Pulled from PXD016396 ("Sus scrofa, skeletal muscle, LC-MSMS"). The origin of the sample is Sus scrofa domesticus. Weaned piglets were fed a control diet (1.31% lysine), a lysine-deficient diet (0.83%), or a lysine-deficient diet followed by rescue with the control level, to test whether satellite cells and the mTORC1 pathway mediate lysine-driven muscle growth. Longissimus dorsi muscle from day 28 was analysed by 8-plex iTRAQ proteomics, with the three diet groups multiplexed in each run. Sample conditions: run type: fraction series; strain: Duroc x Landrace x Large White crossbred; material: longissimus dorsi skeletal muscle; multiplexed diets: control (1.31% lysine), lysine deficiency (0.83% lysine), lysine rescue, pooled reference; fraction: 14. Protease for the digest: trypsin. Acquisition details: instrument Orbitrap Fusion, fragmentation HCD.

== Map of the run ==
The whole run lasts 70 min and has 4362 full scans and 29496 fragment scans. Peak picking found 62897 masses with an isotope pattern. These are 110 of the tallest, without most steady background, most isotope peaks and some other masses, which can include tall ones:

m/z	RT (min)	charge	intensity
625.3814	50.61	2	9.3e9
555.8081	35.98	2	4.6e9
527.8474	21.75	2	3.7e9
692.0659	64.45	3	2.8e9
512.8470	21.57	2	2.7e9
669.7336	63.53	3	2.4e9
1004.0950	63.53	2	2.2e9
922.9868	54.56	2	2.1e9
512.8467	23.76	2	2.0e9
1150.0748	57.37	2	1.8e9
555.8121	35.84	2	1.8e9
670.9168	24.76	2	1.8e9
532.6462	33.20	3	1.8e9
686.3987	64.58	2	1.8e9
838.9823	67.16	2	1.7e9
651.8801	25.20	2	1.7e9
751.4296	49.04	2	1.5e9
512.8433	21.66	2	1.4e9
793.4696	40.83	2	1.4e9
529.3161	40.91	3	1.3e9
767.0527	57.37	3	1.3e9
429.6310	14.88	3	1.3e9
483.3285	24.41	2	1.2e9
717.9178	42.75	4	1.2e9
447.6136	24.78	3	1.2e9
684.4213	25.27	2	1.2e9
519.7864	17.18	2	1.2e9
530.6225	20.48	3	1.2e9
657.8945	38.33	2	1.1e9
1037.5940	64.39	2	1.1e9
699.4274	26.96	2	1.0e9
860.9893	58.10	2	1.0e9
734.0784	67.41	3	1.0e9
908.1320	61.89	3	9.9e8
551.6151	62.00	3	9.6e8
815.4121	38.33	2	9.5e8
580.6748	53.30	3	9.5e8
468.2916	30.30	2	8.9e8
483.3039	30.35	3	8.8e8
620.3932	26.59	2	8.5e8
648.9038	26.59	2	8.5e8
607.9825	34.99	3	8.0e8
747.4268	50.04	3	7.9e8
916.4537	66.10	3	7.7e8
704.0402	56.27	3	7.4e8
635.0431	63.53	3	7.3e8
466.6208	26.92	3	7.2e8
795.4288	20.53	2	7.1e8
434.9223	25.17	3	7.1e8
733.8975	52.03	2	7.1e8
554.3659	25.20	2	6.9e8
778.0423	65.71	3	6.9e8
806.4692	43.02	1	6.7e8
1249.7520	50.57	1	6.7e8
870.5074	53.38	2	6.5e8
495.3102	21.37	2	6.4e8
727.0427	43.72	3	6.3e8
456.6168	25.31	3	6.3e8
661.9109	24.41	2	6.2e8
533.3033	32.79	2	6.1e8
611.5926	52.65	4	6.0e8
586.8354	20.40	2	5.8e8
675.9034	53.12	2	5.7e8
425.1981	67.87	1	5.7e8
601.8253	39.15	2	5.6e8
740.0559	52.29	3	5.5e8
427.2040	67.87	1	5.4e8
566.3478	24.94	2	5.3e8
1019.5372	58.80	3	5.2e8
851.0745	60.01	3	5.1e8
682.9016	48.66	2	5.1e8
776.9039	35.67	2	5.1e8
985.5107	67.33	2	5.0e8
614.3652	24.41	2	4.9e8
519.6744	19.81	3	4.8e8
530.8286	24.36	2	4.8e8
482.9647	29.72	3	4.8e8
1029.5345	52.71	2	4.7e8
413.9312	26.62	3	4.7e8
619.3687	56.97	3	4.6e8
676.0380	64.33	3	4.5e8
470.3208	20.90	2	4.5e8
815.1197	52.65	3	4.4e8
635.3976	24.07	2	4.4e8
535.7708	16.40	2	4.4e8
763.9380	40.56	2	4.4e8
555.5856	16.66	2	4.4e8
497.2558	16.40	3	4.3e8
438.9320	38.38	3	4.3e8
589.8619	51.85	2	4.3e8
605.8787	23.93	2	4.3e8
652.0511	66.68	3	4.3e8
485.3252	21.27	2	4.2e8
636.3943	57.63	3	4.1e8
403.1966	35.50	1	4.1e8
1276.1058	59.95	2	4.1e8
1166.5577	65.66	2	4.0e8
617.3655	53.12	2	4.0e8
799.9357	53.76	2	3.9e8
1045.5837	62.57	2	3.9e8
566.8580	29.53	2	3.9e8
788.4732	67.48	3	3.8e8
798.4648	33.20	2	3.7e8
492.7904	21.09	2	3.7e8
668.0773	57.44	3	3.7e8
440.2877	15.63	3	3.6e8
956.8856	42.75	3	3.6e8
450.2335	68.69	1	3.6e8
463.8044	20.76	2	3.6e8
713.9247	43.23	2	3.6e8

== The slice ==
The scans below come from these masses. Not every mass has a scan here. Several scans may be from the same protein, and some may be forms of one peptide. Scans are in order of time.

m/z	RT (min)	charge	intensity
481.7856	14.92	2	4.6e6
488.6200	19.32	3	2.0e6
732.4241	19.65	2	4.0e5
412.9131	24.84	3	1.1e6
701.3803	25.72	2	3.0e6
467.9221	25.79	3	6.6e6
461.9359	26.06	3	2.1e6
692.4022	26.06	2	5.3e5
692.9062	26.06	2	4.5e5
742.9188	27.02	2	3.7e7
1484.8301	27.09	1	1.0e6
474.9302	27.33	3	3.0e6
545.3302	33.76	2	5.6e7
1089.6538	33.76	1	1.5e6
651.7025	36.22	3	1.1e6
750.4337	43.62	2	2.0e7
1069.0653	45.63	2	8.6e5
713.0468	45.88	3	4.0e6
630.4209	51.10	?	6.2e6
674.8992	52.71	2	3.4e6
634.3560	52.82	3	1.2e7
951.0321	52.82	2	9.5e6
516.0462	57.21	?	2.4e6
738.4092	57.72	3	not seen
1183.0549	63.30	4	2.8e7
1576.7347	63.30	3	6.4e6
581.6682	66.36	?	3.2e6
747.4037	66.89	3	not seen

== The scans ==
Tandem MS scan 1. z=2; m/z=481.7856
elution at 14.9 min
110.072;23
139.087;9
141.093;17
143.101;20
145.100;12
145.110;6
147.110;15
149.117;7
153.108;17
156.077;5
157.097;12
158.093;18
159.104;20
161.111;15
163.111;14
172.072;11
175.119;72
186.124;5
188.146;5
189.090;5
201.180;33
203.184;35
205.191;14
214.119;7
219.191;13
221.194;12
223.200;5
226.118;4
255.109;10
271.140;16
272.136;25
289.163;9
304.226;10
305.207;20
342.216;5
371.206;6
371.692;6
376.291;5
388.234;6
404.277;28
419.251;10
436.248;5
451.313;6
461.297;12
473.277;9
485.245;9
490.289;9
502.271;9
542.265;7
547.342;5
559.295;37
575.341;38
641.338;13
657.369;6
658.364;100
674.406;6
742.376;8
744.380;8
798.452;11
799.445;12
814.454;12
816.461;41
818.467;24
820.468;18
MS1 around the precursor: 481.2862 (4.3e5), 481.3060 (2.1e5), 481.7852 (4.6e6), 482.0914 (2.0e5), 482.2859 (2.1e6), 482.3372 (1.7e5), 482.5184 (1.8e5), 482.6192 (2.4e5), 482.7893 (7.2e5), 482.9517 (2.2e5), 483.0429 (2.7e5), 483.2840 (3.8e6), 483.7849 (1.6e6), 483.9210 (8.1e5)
Likeliest peptide: unknown

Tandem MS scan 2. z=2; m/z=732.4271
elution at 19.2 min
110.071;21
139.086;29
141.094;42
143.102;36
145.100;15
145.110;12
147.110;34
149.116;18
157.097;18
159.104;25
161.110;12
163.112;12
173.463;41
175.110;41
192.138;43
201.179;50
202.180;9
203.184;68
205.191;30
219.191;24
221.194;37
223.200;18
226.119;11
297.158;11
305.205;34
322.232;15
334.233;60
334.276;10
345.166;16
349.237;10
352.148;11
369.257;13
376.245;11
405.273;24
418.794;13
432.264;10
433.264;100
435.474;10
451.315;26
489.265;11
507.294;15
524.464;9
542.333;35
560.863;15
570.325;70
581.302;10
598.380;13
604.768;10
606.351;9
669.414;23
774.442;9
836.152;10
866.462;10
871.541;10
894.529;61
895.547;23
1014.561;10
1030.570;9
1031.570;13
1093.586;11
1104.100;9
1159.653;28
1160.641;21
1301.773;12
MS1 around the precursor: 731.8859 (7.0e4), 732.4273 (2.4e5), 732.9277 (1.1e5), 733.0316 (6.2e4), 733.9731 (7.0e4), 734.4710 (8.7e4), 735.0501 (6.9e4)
Likeliest peptide: (itraq8)-QHPQAFK(itraq8) - 95%
Matched peaks:
  110.071 H immonium
  405.273 a1
  433.264 b1
  451.315 y1
  542.333 a2
  570.325 b2
  598.380 y2
  669.414 y3
  866.462 b5
  894.529 y5
  1014.561 y6-NH3
  1031.570 y6

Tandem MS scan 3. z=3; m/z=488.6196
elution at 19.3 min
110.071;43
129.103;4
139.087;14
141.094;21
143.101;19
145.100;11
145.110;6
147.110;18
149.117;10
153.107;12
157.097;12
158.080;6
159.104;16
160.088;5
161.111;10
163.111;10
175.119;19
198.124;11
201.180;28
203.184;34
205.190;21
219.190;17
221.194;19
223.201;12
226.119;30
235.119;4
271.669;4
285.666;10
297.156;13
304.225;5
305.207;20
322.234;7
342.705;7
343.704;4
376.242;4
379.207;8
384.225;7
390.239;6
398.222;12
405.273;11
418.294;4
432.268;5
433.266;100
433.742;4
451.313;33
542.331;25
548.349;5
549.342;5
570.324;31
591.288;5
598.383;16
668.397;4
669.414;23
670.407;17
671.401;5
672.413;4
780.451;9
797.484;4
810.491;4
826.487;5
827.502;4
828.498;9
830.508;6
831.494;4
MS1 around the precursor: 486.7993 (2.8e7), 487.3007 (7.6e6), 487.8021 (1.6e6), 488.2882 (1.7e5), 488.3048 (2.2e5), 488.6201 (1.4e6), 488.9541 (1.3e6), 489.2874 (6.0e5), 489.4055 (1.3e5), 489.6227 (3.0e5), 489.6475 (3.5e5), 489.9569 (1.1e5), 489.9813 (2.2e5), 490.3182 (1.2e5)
Same neutral mass as scan 2, at another charge and at about the same time. Shared peaks include that scan's b1, b2, y1, y2 and y3.
Likeliest peptide: (itraq8)-QHPQAFK(itraq8) - 99%
Matched peaks:
  110.071 H immonium
  285.666 b2++
  305.207 tag ion
  398.222 b4++
  405.273 a1
  433.266 b1
  433.742 b5++
  451.313 y1
  542.331 a2
  570.324 b2
  598.383 y2
  669.414 y3
  780.451 y4-NH3
  797.484 y4

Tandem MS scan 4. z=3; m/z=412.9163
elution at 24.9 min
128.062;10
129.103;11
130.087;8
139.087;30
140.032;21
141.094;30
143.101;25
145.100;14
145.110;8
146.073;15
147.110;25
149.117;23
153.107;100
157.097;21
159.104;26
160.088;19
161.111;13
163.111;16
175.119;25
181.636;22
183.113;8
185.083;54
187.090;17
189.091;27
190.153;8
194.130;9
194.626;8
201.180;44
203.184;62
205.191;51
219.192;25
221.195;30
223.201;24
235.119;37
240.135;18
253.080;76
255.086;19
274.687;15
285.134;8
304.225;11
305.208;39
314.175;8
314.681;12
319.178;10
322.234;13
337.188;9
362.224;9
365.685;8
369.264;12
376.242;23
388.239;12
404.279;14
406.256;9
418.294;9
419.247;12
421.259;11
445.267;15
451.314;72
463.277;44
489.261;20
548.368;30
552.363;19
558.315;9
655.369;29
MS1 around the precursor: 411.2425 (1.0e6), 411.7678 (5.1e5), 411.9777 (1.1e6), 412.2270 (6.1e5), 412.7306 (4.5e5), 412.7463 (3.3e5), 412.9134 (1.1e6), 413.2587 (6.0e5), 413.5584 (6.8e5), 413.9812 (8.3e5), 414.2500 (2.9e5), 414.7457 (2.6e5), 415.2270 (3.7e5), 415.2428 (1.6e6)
Likeliest peptide: not identified

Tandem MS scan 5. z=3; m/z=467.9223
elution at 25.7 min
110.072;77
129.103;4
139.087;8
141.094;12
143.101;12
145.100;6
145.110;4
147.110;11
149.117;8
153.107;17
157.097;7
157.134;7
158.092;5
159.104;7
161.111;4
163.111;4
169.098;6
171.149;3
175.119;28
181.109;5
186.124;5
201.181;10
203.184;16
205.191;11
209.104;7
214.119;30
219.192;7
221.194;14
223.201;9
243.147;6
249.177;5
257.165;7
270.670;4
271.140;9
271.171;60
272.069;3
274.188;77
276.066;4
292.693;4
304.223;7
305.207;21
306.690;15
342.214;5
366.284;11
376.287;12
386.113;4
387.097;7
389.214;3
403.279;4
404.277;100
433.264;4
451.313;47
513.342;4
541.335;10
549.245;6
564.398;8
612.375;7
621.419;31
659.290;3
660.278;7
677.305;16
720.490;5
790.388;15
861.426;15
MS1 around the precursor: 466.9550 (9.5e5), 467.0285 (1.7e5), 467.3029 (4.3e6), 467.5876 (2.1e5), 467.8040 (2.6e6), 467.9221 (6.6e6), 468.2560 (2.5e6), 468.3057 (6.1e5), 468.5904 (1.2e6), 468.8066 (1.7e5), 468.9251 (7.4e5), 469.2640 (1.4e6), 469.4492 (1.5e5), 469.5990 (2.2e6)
Likeliest peptide: (itraq8)-VHAIQC(cam)DVR - 99%
Matched peaks:
  110.072 H immonium
  158.092 y1-NH3
  175.119 y1
  181.109 HA-CO internal
  209.104 HA internal
  257.165 y2-NH3
  271.171 b2++
  274.188 y2
  276.066 C(cam)D internal
  306.690 b3++
  376.287 a1
  389.214 y3
  404.277 b1
  513.342 a2
  541.335 b2
  549.245 y4
  612.375 b3
  659.290 y5-H2O
  660.278 y5-NH3
  677.305 y5
  790.388 y6
  861.426 y7

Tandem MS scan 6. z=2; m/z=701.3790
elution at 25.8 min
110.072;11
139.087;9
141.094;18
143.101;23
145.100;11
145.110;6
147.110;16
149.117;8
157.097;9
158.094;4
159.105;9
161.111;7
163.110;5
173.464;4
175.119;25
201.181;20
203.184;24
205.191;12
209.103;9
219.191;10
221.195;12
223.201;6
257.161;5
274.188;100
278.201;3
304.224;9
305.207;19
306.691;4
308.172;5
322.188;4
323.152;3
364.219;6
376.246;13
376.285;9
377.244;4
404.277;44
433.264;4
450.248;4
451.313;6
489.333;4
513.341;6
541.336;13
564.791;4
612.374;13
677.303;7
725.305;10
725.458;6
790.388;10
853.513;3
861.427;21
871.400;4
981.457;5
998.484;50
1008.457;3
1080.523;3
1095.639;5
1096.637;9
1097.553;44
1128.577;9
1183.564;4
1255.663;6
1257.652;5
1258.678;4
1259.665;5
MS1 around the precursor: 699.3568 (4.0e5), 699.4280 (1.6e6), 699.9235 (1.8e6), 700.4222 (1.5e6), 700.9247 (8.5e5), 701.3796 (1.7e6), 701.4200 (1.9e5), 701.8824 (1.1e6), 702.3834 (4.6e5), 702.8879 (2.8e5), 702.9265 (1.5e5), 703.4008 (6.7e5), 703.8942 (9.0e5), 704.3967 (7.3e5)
Same neutral mass as scan 5, at another charge and at about the same time. Shared peaks include scan 5's b1, b2, b3, y1, y2, y5, y6 and y7.
Likeliest peptide: (itraq8)-VHAIQC(cam)DVR - 99%
Matched peaks:
  110.072 H immonium
  158.094 y1-NH3
  175.119 y1
  209.103 HA internal
  257.161 y2-NH3
  274.188 y2
  322.188 HAI internal
  376.285 a1
  404.277 b1
  450.248 HAIQ internal
  513.341 a2
  541.336 b2
  564.791 b7++
  612.374 b3
  677.303 y5
  725.458 b4
  790.388 y6
  853.513 b5
  861.427 y7
  981.457 y8-NH3
  998.484 y8
  1128.577 b7

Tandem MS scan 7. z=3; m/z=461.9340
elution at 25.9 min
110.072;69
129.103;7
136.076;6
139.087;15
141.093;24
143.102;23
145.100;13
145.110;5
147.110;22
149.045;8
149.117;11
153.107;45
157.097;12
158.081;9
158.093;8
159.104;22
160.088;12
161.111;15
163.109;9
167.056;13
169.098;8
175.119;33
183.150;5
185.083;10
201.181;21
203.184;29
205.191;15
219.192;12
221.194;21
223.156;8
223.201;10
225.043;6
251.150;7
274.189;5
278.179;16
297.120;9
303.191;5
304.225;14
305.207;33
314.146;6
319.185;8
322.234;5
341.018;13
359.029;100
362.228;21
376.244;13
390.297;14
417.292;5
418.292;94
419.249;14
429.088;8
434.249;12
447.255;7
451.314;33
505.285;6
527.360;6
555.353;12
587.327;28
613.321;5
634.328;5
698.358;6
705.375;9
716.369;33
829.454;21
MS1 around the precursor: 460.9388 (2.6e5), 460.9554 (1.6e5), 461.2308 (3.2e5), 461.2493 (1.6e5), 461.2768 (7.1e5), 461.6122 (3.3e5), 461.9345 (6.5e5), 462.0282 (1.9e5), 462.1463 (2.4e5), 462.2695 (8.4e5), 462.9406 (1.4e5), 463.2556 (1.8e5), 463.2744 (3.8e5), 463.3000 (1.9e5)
Likeliest peptide: (itraq8)-LHLEGQQVR - 99%
Matched peaks:
  110.072 H immonium
  158.093 y1-NH3
  175.119 y1
  274.189 y2
  278.179 b2++
  314.146 GQQ internal
  390.297 a1
  418.292 b1
  527.360 a2
  555.353 b2
  587.327 y5
  698.358 y6-H2O
  716.369 y6
  829.454 y7

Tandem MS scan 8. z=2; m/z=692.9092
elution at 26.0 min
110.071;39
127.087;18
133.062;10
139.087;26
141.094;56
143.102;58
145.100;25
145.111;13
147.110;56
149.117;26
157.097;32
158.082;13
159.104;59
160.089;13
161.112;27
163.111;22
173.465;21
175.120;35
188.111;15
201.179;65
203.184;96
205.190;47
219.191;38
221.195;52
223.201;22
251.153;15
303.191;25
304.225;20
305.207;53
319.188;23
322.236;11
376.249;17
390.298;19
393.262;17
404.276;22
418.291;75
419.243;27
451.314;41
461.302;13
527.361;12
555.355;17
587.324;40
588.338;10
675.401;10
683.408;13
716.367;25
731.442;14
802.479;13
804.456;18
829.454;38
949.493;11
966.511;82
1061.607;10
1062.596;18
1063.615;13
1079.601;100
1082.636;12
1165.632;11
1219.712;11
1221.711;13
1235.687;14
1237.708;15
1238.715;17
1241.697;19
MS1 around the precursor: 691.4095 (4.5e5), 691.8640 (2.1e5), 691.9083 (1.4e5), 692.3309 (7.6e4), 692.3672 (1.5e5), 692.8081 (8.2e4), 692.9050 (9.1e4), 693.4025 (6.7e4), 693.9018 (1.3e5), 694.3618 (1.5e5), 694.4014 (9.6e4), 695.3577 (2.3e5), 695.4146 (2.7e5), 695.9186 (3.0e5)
Likeliest peptide: (itraq8)-LHLEGQQVR as its M+1 isotope - 90%
Matched peaks:
  110.071 H immonium
  175.120 y1
  390.298 a1
  418.291 b1
  527.361 a2
  555.355 b2
  587.324 y5
  683.408 precursor-H2O++
  716.367 y6
  829.454 y7
  949.493 y8-NH3
  966.511 y8

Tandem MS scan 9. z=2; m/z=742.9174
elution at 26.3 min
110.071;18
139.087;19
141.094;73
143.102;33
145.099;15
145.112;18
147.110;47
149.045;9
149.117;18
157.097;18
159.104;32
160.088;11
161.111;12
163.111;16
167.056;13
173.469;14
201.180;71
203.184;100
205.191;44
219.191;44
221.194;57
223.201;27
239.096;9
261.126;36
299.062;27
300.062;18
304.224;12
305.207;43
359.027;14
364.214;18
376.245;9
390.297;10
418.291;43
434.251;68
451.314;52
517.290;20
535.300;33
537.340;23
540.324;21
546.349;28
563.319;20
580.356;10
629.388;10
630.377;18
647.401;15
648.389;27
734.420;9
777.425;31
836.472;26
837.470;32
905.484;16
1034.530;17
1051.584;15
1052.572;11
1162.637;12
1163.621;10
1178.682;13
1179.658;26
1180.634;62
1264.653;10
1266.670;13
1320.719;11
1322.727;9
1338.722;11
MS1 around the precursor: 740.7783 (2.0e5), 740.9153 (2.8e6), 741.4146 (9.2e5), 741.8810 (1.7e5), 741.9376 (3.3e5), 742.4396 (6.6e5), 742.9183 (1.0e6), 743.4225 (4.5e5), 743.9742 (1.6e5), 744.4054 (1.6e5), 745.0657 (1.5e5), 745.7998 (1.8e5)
Likeliest peptide: (itraq8)-ETIEQEK(itraq8) - 99%
Matched peaks:
  434.251 b1
  451.314 y1
  517.290 b2-H2O
  535.300 b2
  580.356 y2
  630.377 b3-H2O
  648.389 b3
  734.420 precursor-NH3++
  777.425 b4
  837.470 y4
  905.484 b5
  1034.530 b6
  1051.584 y6

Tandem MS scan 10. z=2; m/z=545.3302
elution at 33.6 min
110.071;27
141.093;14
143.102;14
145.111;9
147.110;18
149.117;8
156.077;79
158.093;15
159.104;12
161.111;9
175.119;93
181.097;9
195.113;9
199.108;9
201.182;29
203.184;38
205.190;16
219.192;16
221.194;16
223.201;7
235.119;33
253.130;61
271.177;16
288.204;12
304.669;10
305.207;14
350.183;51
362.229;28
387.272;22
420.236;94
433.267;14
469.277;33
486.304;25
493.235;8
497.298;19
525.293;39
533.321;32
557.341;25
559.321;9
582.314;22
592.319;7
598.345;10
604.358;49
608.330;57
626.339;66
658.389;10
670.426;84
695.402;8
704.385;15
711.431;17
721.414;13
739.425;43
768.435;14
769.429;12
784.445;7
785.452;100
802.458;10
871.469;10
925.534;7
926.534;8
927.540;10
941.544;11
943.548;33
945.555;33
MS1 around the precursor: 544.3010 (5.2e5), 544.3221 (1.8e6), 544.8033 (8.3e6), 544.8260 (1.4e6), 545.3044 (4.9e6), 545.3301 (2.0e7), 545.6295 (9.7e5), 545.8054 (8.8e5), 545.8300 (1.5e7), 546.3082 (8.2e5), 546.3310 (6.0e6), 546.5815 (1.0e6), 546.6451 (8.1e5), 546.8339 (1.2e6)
Likeliest peptide: (itraq8)-DIAPTLR - 95%
Matched peaks:
  158.093 y1-NH3
  175.119 y1
  271.177 y2-NH3
  288.204 y2
  420.236 b1
  469.277 y4-NH3
  486.304 y4
  533.321 b2
  557.341 y5
  604.358 b3
  670.426 y6
  784.445 b5-H2O
  802.458 b5

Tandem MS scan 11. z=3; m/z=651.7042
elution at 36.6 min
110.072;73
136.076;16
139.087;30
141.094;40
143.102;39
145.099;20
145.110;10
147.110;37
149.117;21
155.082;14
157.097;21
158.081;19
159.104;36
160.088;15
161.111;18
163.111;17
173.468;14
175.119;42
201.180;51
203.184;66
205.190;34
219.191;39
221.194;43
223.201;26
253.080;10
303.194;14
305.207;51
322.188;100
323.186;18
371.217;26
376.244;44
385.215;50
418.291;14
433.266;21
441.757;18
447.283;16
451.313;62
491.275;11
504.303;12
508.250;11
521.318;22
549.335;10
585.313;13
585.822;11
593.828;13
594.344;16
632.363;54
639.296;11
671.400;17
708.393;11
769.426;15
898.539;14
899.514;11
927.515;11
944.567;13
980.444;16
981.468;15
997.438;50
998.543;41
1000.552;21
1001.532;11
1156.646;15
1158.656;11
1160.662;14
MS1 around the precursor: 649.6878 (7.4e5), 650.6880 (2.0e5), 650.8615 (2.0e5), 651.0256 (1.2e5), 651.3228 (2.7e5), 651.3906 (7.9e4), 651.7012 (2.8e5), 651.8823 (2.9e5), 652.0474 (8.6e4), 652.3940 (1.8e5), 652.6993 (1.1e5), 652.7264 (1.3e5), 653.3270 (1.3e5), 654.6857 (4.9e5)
Likeliest peptide: (itraq8)-QAQHLATDIGYK(itraq8) - 99%
Matched peaks:
  110.072 H immonium
  136.076 Y immonium
  322.188 HLA internal
  385.215 b4++
  433.266 b1
  441.757 b5++
  451.313 y1
  504.303 b2
  585.313 b8++
  632.363 b3
  671.400 y3
  769.426 b4
  899.514 y5
  1000.552 y6

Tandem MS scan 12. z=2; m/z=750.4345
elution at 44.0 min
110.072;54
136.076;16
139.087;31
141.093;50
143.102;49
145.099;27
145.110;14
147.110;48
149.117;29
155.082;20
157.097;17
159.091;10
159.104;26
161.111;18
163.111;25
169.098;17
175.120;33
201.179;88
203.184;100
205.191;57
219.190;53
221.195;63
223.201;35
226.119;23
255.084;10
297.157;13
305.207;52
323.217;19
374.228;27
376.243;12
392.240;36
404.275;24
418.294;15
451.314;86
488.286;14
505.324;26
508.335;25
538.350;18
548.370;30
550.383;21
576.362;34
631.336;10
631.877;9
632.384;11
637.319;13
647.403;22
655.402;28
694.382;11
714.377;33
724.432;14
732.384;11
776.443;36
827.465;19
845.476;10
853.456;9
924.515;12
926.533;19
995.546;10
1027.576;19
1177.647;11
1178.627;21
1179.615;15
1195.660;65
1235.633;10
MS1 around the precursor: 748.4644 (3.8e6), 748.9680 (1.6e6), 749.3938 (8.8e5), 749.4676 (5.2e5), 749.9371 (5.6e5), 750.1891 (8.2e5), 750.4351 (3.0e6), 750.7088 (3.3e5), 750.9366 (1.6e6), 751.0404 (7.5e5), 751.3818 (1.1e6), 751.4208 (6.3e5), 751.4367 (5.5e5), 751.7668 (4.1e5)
Likeliest peptide: (itraq8)-SLAAEWSK(itraq8) - 99%
Matched peaks:
  159.091 W immonium
  392.240 b1
  451.314 y1
  505.324 b2
  538.350 y2
  548.370 a3
  576.362 b3
  647.403 b4
  724.432 y3
  776.443 b5
  853.456 y4
  924.515 y5
  995.546 y6

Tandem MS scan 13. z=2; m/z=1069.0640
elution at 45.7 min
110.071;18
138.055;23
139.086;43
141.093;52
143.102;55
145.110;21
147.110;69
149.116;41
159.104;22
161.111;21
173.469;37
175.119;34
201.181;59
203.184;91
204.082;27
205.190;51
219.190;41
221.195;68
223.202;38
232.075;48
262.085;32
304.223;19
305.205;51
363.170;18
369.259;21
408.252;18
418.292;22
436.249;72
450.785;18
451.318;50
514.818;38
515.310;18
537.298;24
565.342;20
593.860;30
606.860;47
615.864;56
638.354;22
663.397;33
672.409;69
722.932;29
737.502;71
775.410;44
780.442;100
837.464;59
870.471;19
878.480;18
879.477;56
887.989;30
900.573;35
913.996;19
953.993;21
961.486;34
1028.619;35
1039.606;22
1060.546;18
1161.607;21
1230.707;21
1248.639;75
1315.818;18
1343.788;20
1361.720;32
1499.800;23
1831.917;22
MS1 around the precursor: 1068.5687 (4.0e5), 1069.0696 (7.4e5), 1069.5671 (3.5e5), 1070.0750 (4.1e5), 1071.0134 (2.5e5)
Likeliest peptide: (itraq8)-MTTHLSSLGAQC(cam)VIASR as its M+1 isotope - 99%
Matched peaks:
  110.071 H immonium
  175.119 y1
  408.252 a1
  436.249 b1
  537.298 b2
  638.354 b3
  775.410 b4
  870.471 b5-H2O
  961.486 y9
  1161.607 y11
  1248.639 y12
  1361.720 y13

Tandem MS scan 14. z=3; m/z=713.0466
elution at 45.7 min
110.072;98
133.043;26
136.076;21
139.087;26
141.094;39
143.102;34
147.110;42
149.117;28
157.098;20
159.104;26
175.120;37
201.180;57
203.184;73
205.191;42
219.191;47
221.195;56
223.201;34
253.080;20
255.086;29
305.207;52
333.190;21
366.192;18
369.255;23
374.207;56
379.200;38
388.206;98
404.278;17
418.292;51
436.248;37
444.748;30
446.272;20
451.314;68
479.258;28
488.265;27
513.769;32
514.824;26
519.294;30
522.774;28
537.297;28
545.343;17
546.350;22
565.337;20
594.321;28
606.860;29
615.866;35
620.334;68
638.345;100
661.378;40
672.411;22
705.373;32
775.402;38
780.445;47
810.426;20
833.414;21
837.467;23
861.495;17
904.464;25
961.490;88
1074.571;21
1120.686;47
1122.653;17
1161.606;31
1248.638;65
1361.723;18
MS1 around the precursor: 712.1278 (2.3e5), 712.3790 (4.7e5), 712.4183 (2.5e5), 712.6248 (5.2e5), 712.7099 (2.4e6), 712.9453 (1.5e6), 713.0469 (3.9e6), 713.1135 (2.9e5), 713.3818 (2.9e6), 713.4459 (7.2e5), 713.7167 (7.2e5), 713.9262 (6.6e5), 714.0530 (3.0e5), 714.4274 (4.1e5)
Likeliest peptide: (itraq8)-MTTHLSSLGAQC(cam)VIASR as its M+1 isotope - 99%
Matched peaks:
  110.072 H immonium
  133.043 C(cam) immonium
  175.120 y1
  333.190 y3
  379.200 b4-H2O++
  388.206 b4++
  436.248 b1
  444.748 b5++
  446.272 y4
  479.258 b6-H2O++
  488.265 b6++
  519.294 b2-H2O
  522.774 b7-H2O++
  537.297 b2
  545.343 y5
  546.350 y5 13C
  620.334 b3-H2O
  638.345 b3
  705.373 y6
  775.402 b4
  833.414 y7
  904.464 y8
  961.490 y9
  1074.571 y10
  1161.606 y11
  1248.638 y12
  1361.723 y13

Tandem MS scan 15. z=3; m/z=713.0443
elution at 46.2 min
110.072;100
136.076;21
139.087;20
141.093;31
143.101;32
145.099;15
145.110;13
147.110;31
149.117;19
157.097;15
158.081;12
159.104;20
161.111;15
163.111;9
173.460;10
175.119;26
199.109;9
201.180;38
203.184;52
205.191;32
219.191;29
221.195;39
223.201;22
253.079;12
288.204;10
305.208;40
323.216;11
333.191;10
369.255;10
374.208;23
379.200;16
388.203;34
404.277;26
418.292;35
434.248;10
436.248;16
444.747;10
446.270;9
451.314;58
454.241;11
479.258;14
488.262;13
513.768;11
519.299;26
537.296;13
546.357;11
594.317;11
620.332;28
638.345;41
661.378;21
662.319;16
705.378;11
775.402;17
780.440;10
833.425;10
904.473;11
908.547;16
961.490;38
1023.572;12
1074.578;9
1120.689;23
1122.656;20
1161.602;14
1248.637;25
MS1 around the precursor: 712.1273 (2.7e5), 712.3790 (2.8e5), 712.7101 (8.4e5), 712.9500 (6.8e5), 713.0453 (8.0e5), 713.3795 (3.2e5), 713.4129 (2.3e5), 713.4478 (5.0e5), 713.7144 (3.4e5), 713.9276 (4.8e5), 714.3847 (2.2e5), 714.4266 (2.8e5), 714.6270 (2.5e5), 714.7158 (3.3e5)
Likeliest peptide: (itraq8)-MTTHLSSLGAQC(cam)VIASR as its M+1 isotope - 99%
Matched peaks:
  110.072 H immonium
  175.119 y1
  333.191 y3
  379.200 b4-H2O++
  388.203 b4++
  436.248 b1
  444.747 b5++
  446.270 y4
  479.258 b6-H2O++
  488.262 b6++
  519.299 b2-H2O
  537.296 b2
  620.332 b3-H2O
  638.345 b3
  705.378 y6
  775.402 b4
  833.425 y7
  904.473 y8
  961.490 y9
  1074.578 y10
  1161.602 y11
  1248.637 y12

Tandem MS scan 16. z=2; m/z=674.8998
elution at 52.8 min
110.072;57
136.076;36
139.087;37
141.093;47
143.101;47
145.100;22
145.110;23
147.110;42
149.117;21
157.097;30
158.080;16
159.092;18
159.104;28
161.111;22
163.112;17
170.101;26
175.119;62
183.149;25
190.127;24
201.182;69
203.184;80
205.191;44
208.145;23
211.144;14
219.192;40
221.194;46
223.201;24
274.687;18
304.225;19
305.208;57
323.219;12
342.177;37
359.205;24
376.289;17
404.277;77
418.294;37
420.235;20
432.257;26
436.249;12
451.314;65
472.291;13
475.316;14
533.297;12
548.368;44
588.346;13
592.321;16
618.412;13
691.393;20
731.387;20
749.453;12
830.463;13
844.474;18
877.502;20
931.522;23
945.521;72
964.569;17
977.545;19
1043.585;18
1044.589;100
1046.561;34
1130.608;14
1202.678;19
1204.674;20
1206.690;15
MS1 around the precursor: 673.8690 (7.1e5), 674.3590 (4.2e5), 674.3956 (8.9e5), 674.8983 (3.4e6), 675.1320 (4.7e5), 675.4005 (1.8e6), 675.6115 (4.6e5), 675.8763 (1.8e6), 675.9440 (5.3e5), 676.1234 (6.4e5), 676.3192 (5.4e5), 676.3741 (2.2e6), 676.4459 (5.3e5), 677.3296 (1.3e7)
Likeliest peptide: (itraq8)-VTLMQLPSR - 99%
Matched peaks:
  175.119 y1
  342.177 y3-NH3
  359.205 y3
  376.289 a1
  404.277 b1
  472.291 y4
  618.412 b3
  731.387 y6
  749.453 b4
  844.474 y7
  945.521 y8

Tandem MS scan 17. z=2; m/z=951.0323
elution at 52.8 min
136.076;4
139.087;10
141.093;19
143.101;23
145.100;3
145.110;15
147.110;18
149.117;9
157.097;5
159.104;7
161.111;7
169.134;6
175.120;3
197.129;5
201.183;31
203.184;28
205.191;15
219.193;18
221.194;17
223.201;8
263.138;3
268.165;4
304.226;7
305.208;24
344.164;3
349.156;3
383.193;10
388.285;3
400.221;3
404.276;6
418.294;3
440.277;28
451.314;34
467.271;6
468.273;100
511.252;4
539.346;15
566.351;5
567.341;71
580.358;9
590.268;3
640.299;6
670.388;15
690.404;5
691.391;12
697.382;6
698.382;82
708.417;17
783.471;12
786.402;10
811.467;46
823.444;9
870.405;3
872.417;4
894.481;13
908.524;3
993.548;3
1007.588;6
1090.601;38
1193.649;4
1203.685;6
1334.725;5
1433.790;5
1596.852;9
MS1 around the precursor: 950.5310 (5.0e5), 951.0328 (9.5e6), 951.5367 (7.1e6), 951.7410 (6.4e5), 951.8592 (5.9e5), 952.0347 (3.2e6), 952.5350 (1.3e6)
Likeliest peptide: (itraq8)-YVMLPVADQEK(itraq8) - 99%
Matched peaks:
  136.076 Y immonium
  169.134 PV-CO internal
  197.129 PV internal
  268.165 PVA internal
  383.193 PVAD internal
  440.277 a1
  451.314 y1
  468.273 b1
  511.252 PVADQ internal
  539.346 a2
  567.341 b2
  580.358 y2
  670.388 a3
  690.404 y3-H2O
  691.391 y3-NH3
  698.382 b3
  708.417 y3
  783.471 a4
  811.467 b4
  823.444 y4
  894.481 y5
  908.524 b5
  993.548 y6
  1007.588 b6
  1090.601 y7
  1193.649 b8
  1203.685 y8
  1334.725 y9
  1433.790 y10

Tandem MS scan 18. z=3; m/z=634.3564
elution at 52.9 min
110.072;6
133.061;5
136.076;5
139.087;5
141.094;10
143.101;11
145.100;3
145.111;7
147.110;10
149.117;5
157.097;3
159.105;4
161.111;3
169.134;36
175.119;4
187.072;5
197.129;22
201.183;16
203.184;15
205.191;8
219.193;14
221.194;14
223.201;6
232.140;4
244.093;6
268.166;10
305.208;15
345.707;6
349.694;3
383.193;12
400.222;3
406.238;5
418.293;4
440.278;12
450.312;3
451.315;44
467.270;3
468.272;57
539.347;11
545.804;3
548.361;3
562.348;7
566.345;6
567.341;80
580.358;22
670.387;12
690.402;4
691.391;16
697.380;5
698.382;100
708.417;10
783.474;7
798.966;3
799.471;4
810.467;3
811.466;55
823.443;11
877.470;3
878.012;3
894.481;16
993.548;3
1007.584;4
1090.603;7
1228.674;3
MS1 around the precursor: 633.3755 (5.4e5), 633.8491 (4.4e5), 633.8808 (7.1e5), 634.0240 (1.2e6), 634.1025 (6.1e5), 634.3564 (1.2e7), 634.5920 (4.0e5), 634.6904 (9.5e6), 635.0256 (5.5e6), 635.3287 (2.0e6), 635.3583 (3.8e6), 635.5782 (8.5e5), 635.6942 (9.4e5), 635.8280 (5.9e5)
The same neutral mass as scan 17, in a different charge state and at about the same time. Recurring here: scan 17's b6, y1, y2, y3, y4, y5, y6 and y7.
Likeliest peptide: (itraq8)-YVMLPVADQEK(itraq8) - 99%
Matched peaks:
  136.076 Y immonium
  169.134 PV-CO internal
  187.072 AD internal
  197.129 PV internal
  244.093 DQ internal
  268.166 PVA internal
  345.707 y3-H2O++
  383.193 PVAD internal
  440.278 a1
  451.315 y1
  468.272 b1
  539.347 a2
  545.804 y7++
  562.348 y2-H2O
  567.341 b2
  580.358 y2
  670.387 a3
  690.402 y3-H2O
  691.391 y3-NH3
  698.382 b3
  708.417 y3
  783.474 a4
  811.466 b4
  823.443 y4
  894.481 y5
  993.548 y6
  1007.584 b6
  1090.603 y7

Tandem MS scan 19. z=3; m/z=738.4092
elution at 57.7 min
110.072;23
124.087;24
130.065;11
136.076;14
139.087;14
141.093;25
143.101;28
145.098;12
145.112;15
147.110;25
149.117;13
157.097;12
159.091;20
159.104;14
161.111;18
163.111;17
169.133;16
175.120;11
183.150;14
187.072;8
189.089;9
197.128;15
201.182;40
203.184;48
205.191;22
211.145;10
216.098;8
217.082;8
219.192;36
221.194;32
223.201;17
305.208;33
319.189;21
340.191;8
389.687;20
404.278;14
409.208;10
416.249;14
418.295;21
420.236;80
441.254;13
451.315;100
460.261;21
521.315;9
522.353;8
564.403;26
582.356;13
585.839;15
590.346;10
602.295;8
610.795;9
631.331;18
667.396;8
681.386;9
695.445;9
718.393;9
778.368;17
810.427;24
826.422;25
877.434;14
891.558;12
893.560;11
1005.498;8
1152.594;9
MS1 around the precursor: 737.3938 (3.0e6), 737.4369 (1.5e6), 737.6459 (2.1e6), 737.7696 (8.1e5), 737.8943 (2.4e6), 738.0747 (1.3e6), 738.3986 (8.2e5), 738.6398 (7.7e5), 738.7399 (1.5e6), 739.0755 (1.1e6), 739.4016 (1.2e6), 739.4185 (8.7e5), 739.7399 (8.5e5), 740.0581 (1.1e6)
Likeliest peptide: (itraq8)-DPNM(ox)VQNTVSELIK(itraq8) as its M+1 isotope - 98%
Matched peaks:
  420.236 b1
  451.315 y1
  564.403 y2
  631.331 b3
  778.368 b4
  877.434 b5
  893.560 y5
  1005.498 b6

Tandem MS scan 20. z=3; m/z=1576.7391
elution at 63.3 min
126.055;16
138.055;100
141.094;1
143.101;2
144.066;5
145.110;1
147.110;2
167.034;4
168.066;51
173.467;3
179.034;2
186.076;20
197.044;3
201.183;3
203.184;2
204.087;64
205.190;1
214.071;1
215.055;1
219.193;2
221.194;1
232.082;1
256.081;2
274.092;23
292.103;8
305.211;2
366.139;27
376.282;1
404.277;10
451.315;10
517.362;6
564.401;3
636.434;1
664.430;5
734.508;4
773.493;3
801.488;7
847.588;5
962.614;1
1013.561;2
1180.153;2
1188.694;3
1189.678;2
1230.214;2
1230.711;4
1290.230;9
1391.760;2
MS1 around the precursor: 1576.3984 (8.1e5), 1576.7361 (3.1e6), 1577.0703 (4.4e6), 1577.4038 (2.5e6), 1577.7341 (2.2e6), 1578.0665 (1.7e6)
Likeliest peptide: (itraq8)-VIFHPDNSTVDIGLIK(itraq8), glycosylated (about 2352 Da of glycan, composition uncertain) - 90%
Matched peaks:
  138.055 HexNAc fragment oxonium
  144.066 HexNAc fragment oxonium
  168.066 HexNAc-2H2O oxonium
  186.076 HexNAc-H2O oxonium
  204.087 HexNAc oxonium
  274.092 NeuAc-H2O oxonium
  292.103 NeuAc oxonium
  305.211 tag ion
  366.139 HexHexNAc oxonium
  376.282 a1
  404.277 b1
  451.315 y1
  517.362 b2
  564.401 y2
  636.434 a3
  664.430 b3
  734.508 y4
  773.493 a4
  801.488 b4
  847.588 y5
  962.614 y6
  1013.561 b6
  1188.694 Y0++
  1290.230 Y1++
  1391.760 Y2++

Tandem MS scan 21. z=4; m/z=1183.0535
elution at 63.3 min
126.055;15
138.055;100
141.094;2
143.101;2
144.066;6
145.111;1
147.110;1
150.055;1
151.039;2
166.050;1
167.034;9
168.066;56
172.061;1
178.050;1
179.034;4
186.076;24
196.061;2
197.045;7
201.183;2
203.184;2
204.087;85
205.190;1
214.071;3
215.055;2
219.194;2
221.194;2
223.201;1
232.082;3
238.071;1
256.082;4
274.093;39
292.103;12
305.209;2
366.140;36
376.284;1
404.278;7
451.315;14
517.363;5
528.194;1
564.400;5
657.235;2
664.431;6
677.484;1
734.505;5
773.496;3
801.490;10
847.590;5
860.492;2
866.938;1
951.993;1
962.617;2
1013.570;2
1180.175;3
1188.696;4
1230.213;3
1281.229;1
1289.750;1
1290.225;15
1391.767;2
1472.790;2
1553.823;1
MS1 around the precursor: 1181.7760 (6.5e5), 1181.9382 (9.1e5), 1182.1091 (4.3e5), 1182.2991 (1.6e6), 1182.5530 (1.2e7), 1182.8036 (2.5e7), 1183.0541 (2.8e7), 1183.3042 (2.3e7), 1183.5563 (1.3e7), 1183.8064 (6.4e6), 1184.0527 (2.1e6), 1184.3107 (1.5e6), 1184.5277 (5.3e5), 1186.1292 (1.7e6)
Likeliest peptide: (itraq8)-VIFHPDNSTVDIGLIK(itraq8) with an N-glycan of about 2353 Da, composition not settled - 90%
Matched peaks:
  138.055 HexNAc fragment oxonium
  144.066 HexNAc fragment oxonium
  168.066 HexNAc-2H2O oxonium
  186.076 HexNAc-H2O oxonium
  204.087 HexNAc oxonium
  305.209 tag ion
  366.140 HexHexNAc oxonium
  376.284 a1
  404.278 b1
  451.315 y1
  517.363 b2
  528.194 Hex2HexNAc oxonium
  564.400 y2
  664.431 b3
  677.484 y3
  734.505 y4
  773.496 a4
  801.490 b4
  847.590 y5
  860.492 Y1+++
  962.617 y6
  1013.570 b6
  1188.696 Y0++
  1290.225 Y1++
  1391.767 Y2++
  1472.790 Y3++
  1553.823 Y4++

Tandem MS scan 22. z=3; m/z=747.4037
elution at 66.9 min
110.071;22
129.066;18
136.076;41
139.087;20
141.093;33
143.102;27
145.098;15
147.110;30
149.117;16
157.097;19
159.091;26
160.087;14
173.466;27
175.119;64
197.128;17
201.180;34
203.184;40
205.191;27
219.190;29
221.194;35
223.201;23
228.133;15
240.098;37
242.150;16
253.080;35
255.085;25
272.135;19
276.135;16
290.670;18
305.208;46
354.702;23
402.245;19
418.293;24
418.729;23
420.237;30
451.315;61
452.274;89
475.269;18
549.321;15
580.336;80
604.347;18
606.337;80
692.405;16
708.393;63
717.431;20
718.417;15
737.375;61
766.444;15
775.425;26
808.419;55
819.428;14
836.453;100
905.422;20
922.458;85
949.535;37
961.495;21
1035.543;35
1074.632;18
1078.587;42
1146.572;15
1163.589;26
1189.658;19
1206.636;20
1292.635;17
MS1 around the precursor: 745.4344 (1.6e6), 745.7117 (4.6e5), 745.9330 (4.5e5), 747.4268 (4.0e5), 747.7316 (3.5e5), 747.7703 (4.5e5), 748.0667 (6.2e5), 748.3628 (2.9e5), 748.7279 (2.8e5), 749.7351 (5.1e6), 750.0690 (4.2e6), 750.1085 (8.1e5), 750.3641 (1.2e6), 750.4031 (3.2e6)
Likeliest peptide: (itraq8)-DQLGGWFQSSLLTSVAAR - 70%; another sequence or form - 30%
Matched peaks:
  159.091 W immonium
  175.119 y1
  420.237 b1
  604.347 y6
  717.431 y7
  718.417 b4
  775.425 b5
  961.495 b6

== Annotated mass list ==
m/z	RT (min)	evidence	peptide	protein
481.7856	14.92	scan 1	unlabelled	-
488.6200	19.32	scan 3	(itraq8)-QHPQAFK(itraq8)	NRAP
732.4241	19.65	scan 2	(itraq8)-QHPQAFK(itraq8)	NRAP
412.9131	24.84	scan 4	unlabelled	-
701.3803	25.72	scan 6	(itraq8)-VHAIQC(cam)DVR	DECR1
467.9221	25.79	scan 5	(itraq8)-VHAIQC(cam)DVR	DECR1
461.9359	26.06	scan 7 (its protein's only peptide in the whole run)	(itraq8)-LHLEGQQVR	Unconventional myosin-XVIIIa (A0A8D1J2S8) (rests on one peptide)
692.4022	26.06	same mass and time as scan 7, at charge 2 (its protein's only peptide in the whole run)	(itraq8)-LHLEGQQVR	Unconventional myosin-XVIIIa (A0A8D1J2S8) (rests on one peptide)
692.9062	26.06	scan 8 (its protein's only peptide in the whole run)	(itraq8)-LHLEGQQVR as its M+1 isotope	Unconventional myosin-XVIIIa (A0A8D1J2S8) (rests on one peptide)
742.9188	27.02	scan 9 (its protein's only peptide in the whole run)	(itraq8)-ETIEQEK(itraq8)	TMSB4 (or a close relative) (rests on one peptide)
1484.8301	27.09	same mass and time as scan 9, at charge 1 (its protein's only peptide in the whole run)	(itraq8)-ETIEQEK(itraq8)	TMSB4 (or a close relative) (rests on one peptide)
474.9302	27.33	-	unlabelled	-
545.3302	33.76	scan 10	(itraq8)-DIAPTLR	HP
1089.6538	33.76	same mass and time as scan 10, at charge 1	(itraq8)-DIAPTLR	HP
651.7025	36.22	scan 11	(itraq8)-QAQHLATDIGYK(itraq8)	NRAP
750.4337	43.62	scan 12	(itraq8)-SLAAEWSK(itraq8)	DECR1
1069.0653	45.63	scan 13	(itraq8)-MTTHLSSLGAQC(cam)VIASR as its M+1 isotope	DECR1
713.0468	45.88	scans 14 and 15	(itraq8)-MTTHLSSLGAQC(cam)VIASR as its M+1 isotope	DECR1
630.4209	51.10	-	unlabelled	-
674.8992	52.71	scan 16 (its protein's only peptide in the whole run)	(itraq8)-VTLMQLPSR	EIF3B (rests on one peptide)
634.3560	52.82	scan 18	(itraq8)-YVMLPVADQEK(itraq8)	HP
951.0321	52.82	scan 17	(itraq8)-YVMLPVADQEK(itraq8)	HP
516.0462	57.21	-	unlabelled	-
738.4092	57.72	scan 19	(itraq8)-DPNM(ox)VQNTVSELIK(itraq8) as its M+1 isotope	DECR1
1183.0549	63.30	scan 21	(itraq8)-VIFHPDNSTVDIGLIK(itraq8), glycosylated (about 2353 Da of glycan, composition uncertain)	HP
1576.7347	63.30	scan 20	(itraq8)-VIFHPDNSTVDIGLIK(itraq8), glycosylated (about 2352 Da of glycan, composition uncertain)	HP
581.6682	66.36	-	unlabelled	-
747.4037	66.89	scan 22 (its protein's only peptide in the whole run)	(itraq8)-DQLGGWFQSSLLTSVAAR (uncertain)	IARS2, if the peptide is right (rests on one peptide)

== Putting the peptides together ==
- Scans 2, 3 and 11: 2 peptides of Nebulin-related-anchoring protein (NRAP, A0A8D1FTZ5). These scans cover residues 884-895 and 1205-1211 of its 1739 residues.
- Scans 5, 6, 12, 13, 14, 15 and 19: 4 peptides of 2,4-dienoyl-CoA reductase [(3E)-enoyl-CoA-producing], mitochondrial (DECR1, A0A4X1UDE2). These scans cover residues 99-115, 135-157 and 247-254 of its 359 residues.
- Scans 10, 17, 18, 20 and 21: 3 peptides of Haptoglobin (HP, Q8SPS7). These scans cover residues 157-163, 177-192 and 239-249 of its 347 residues.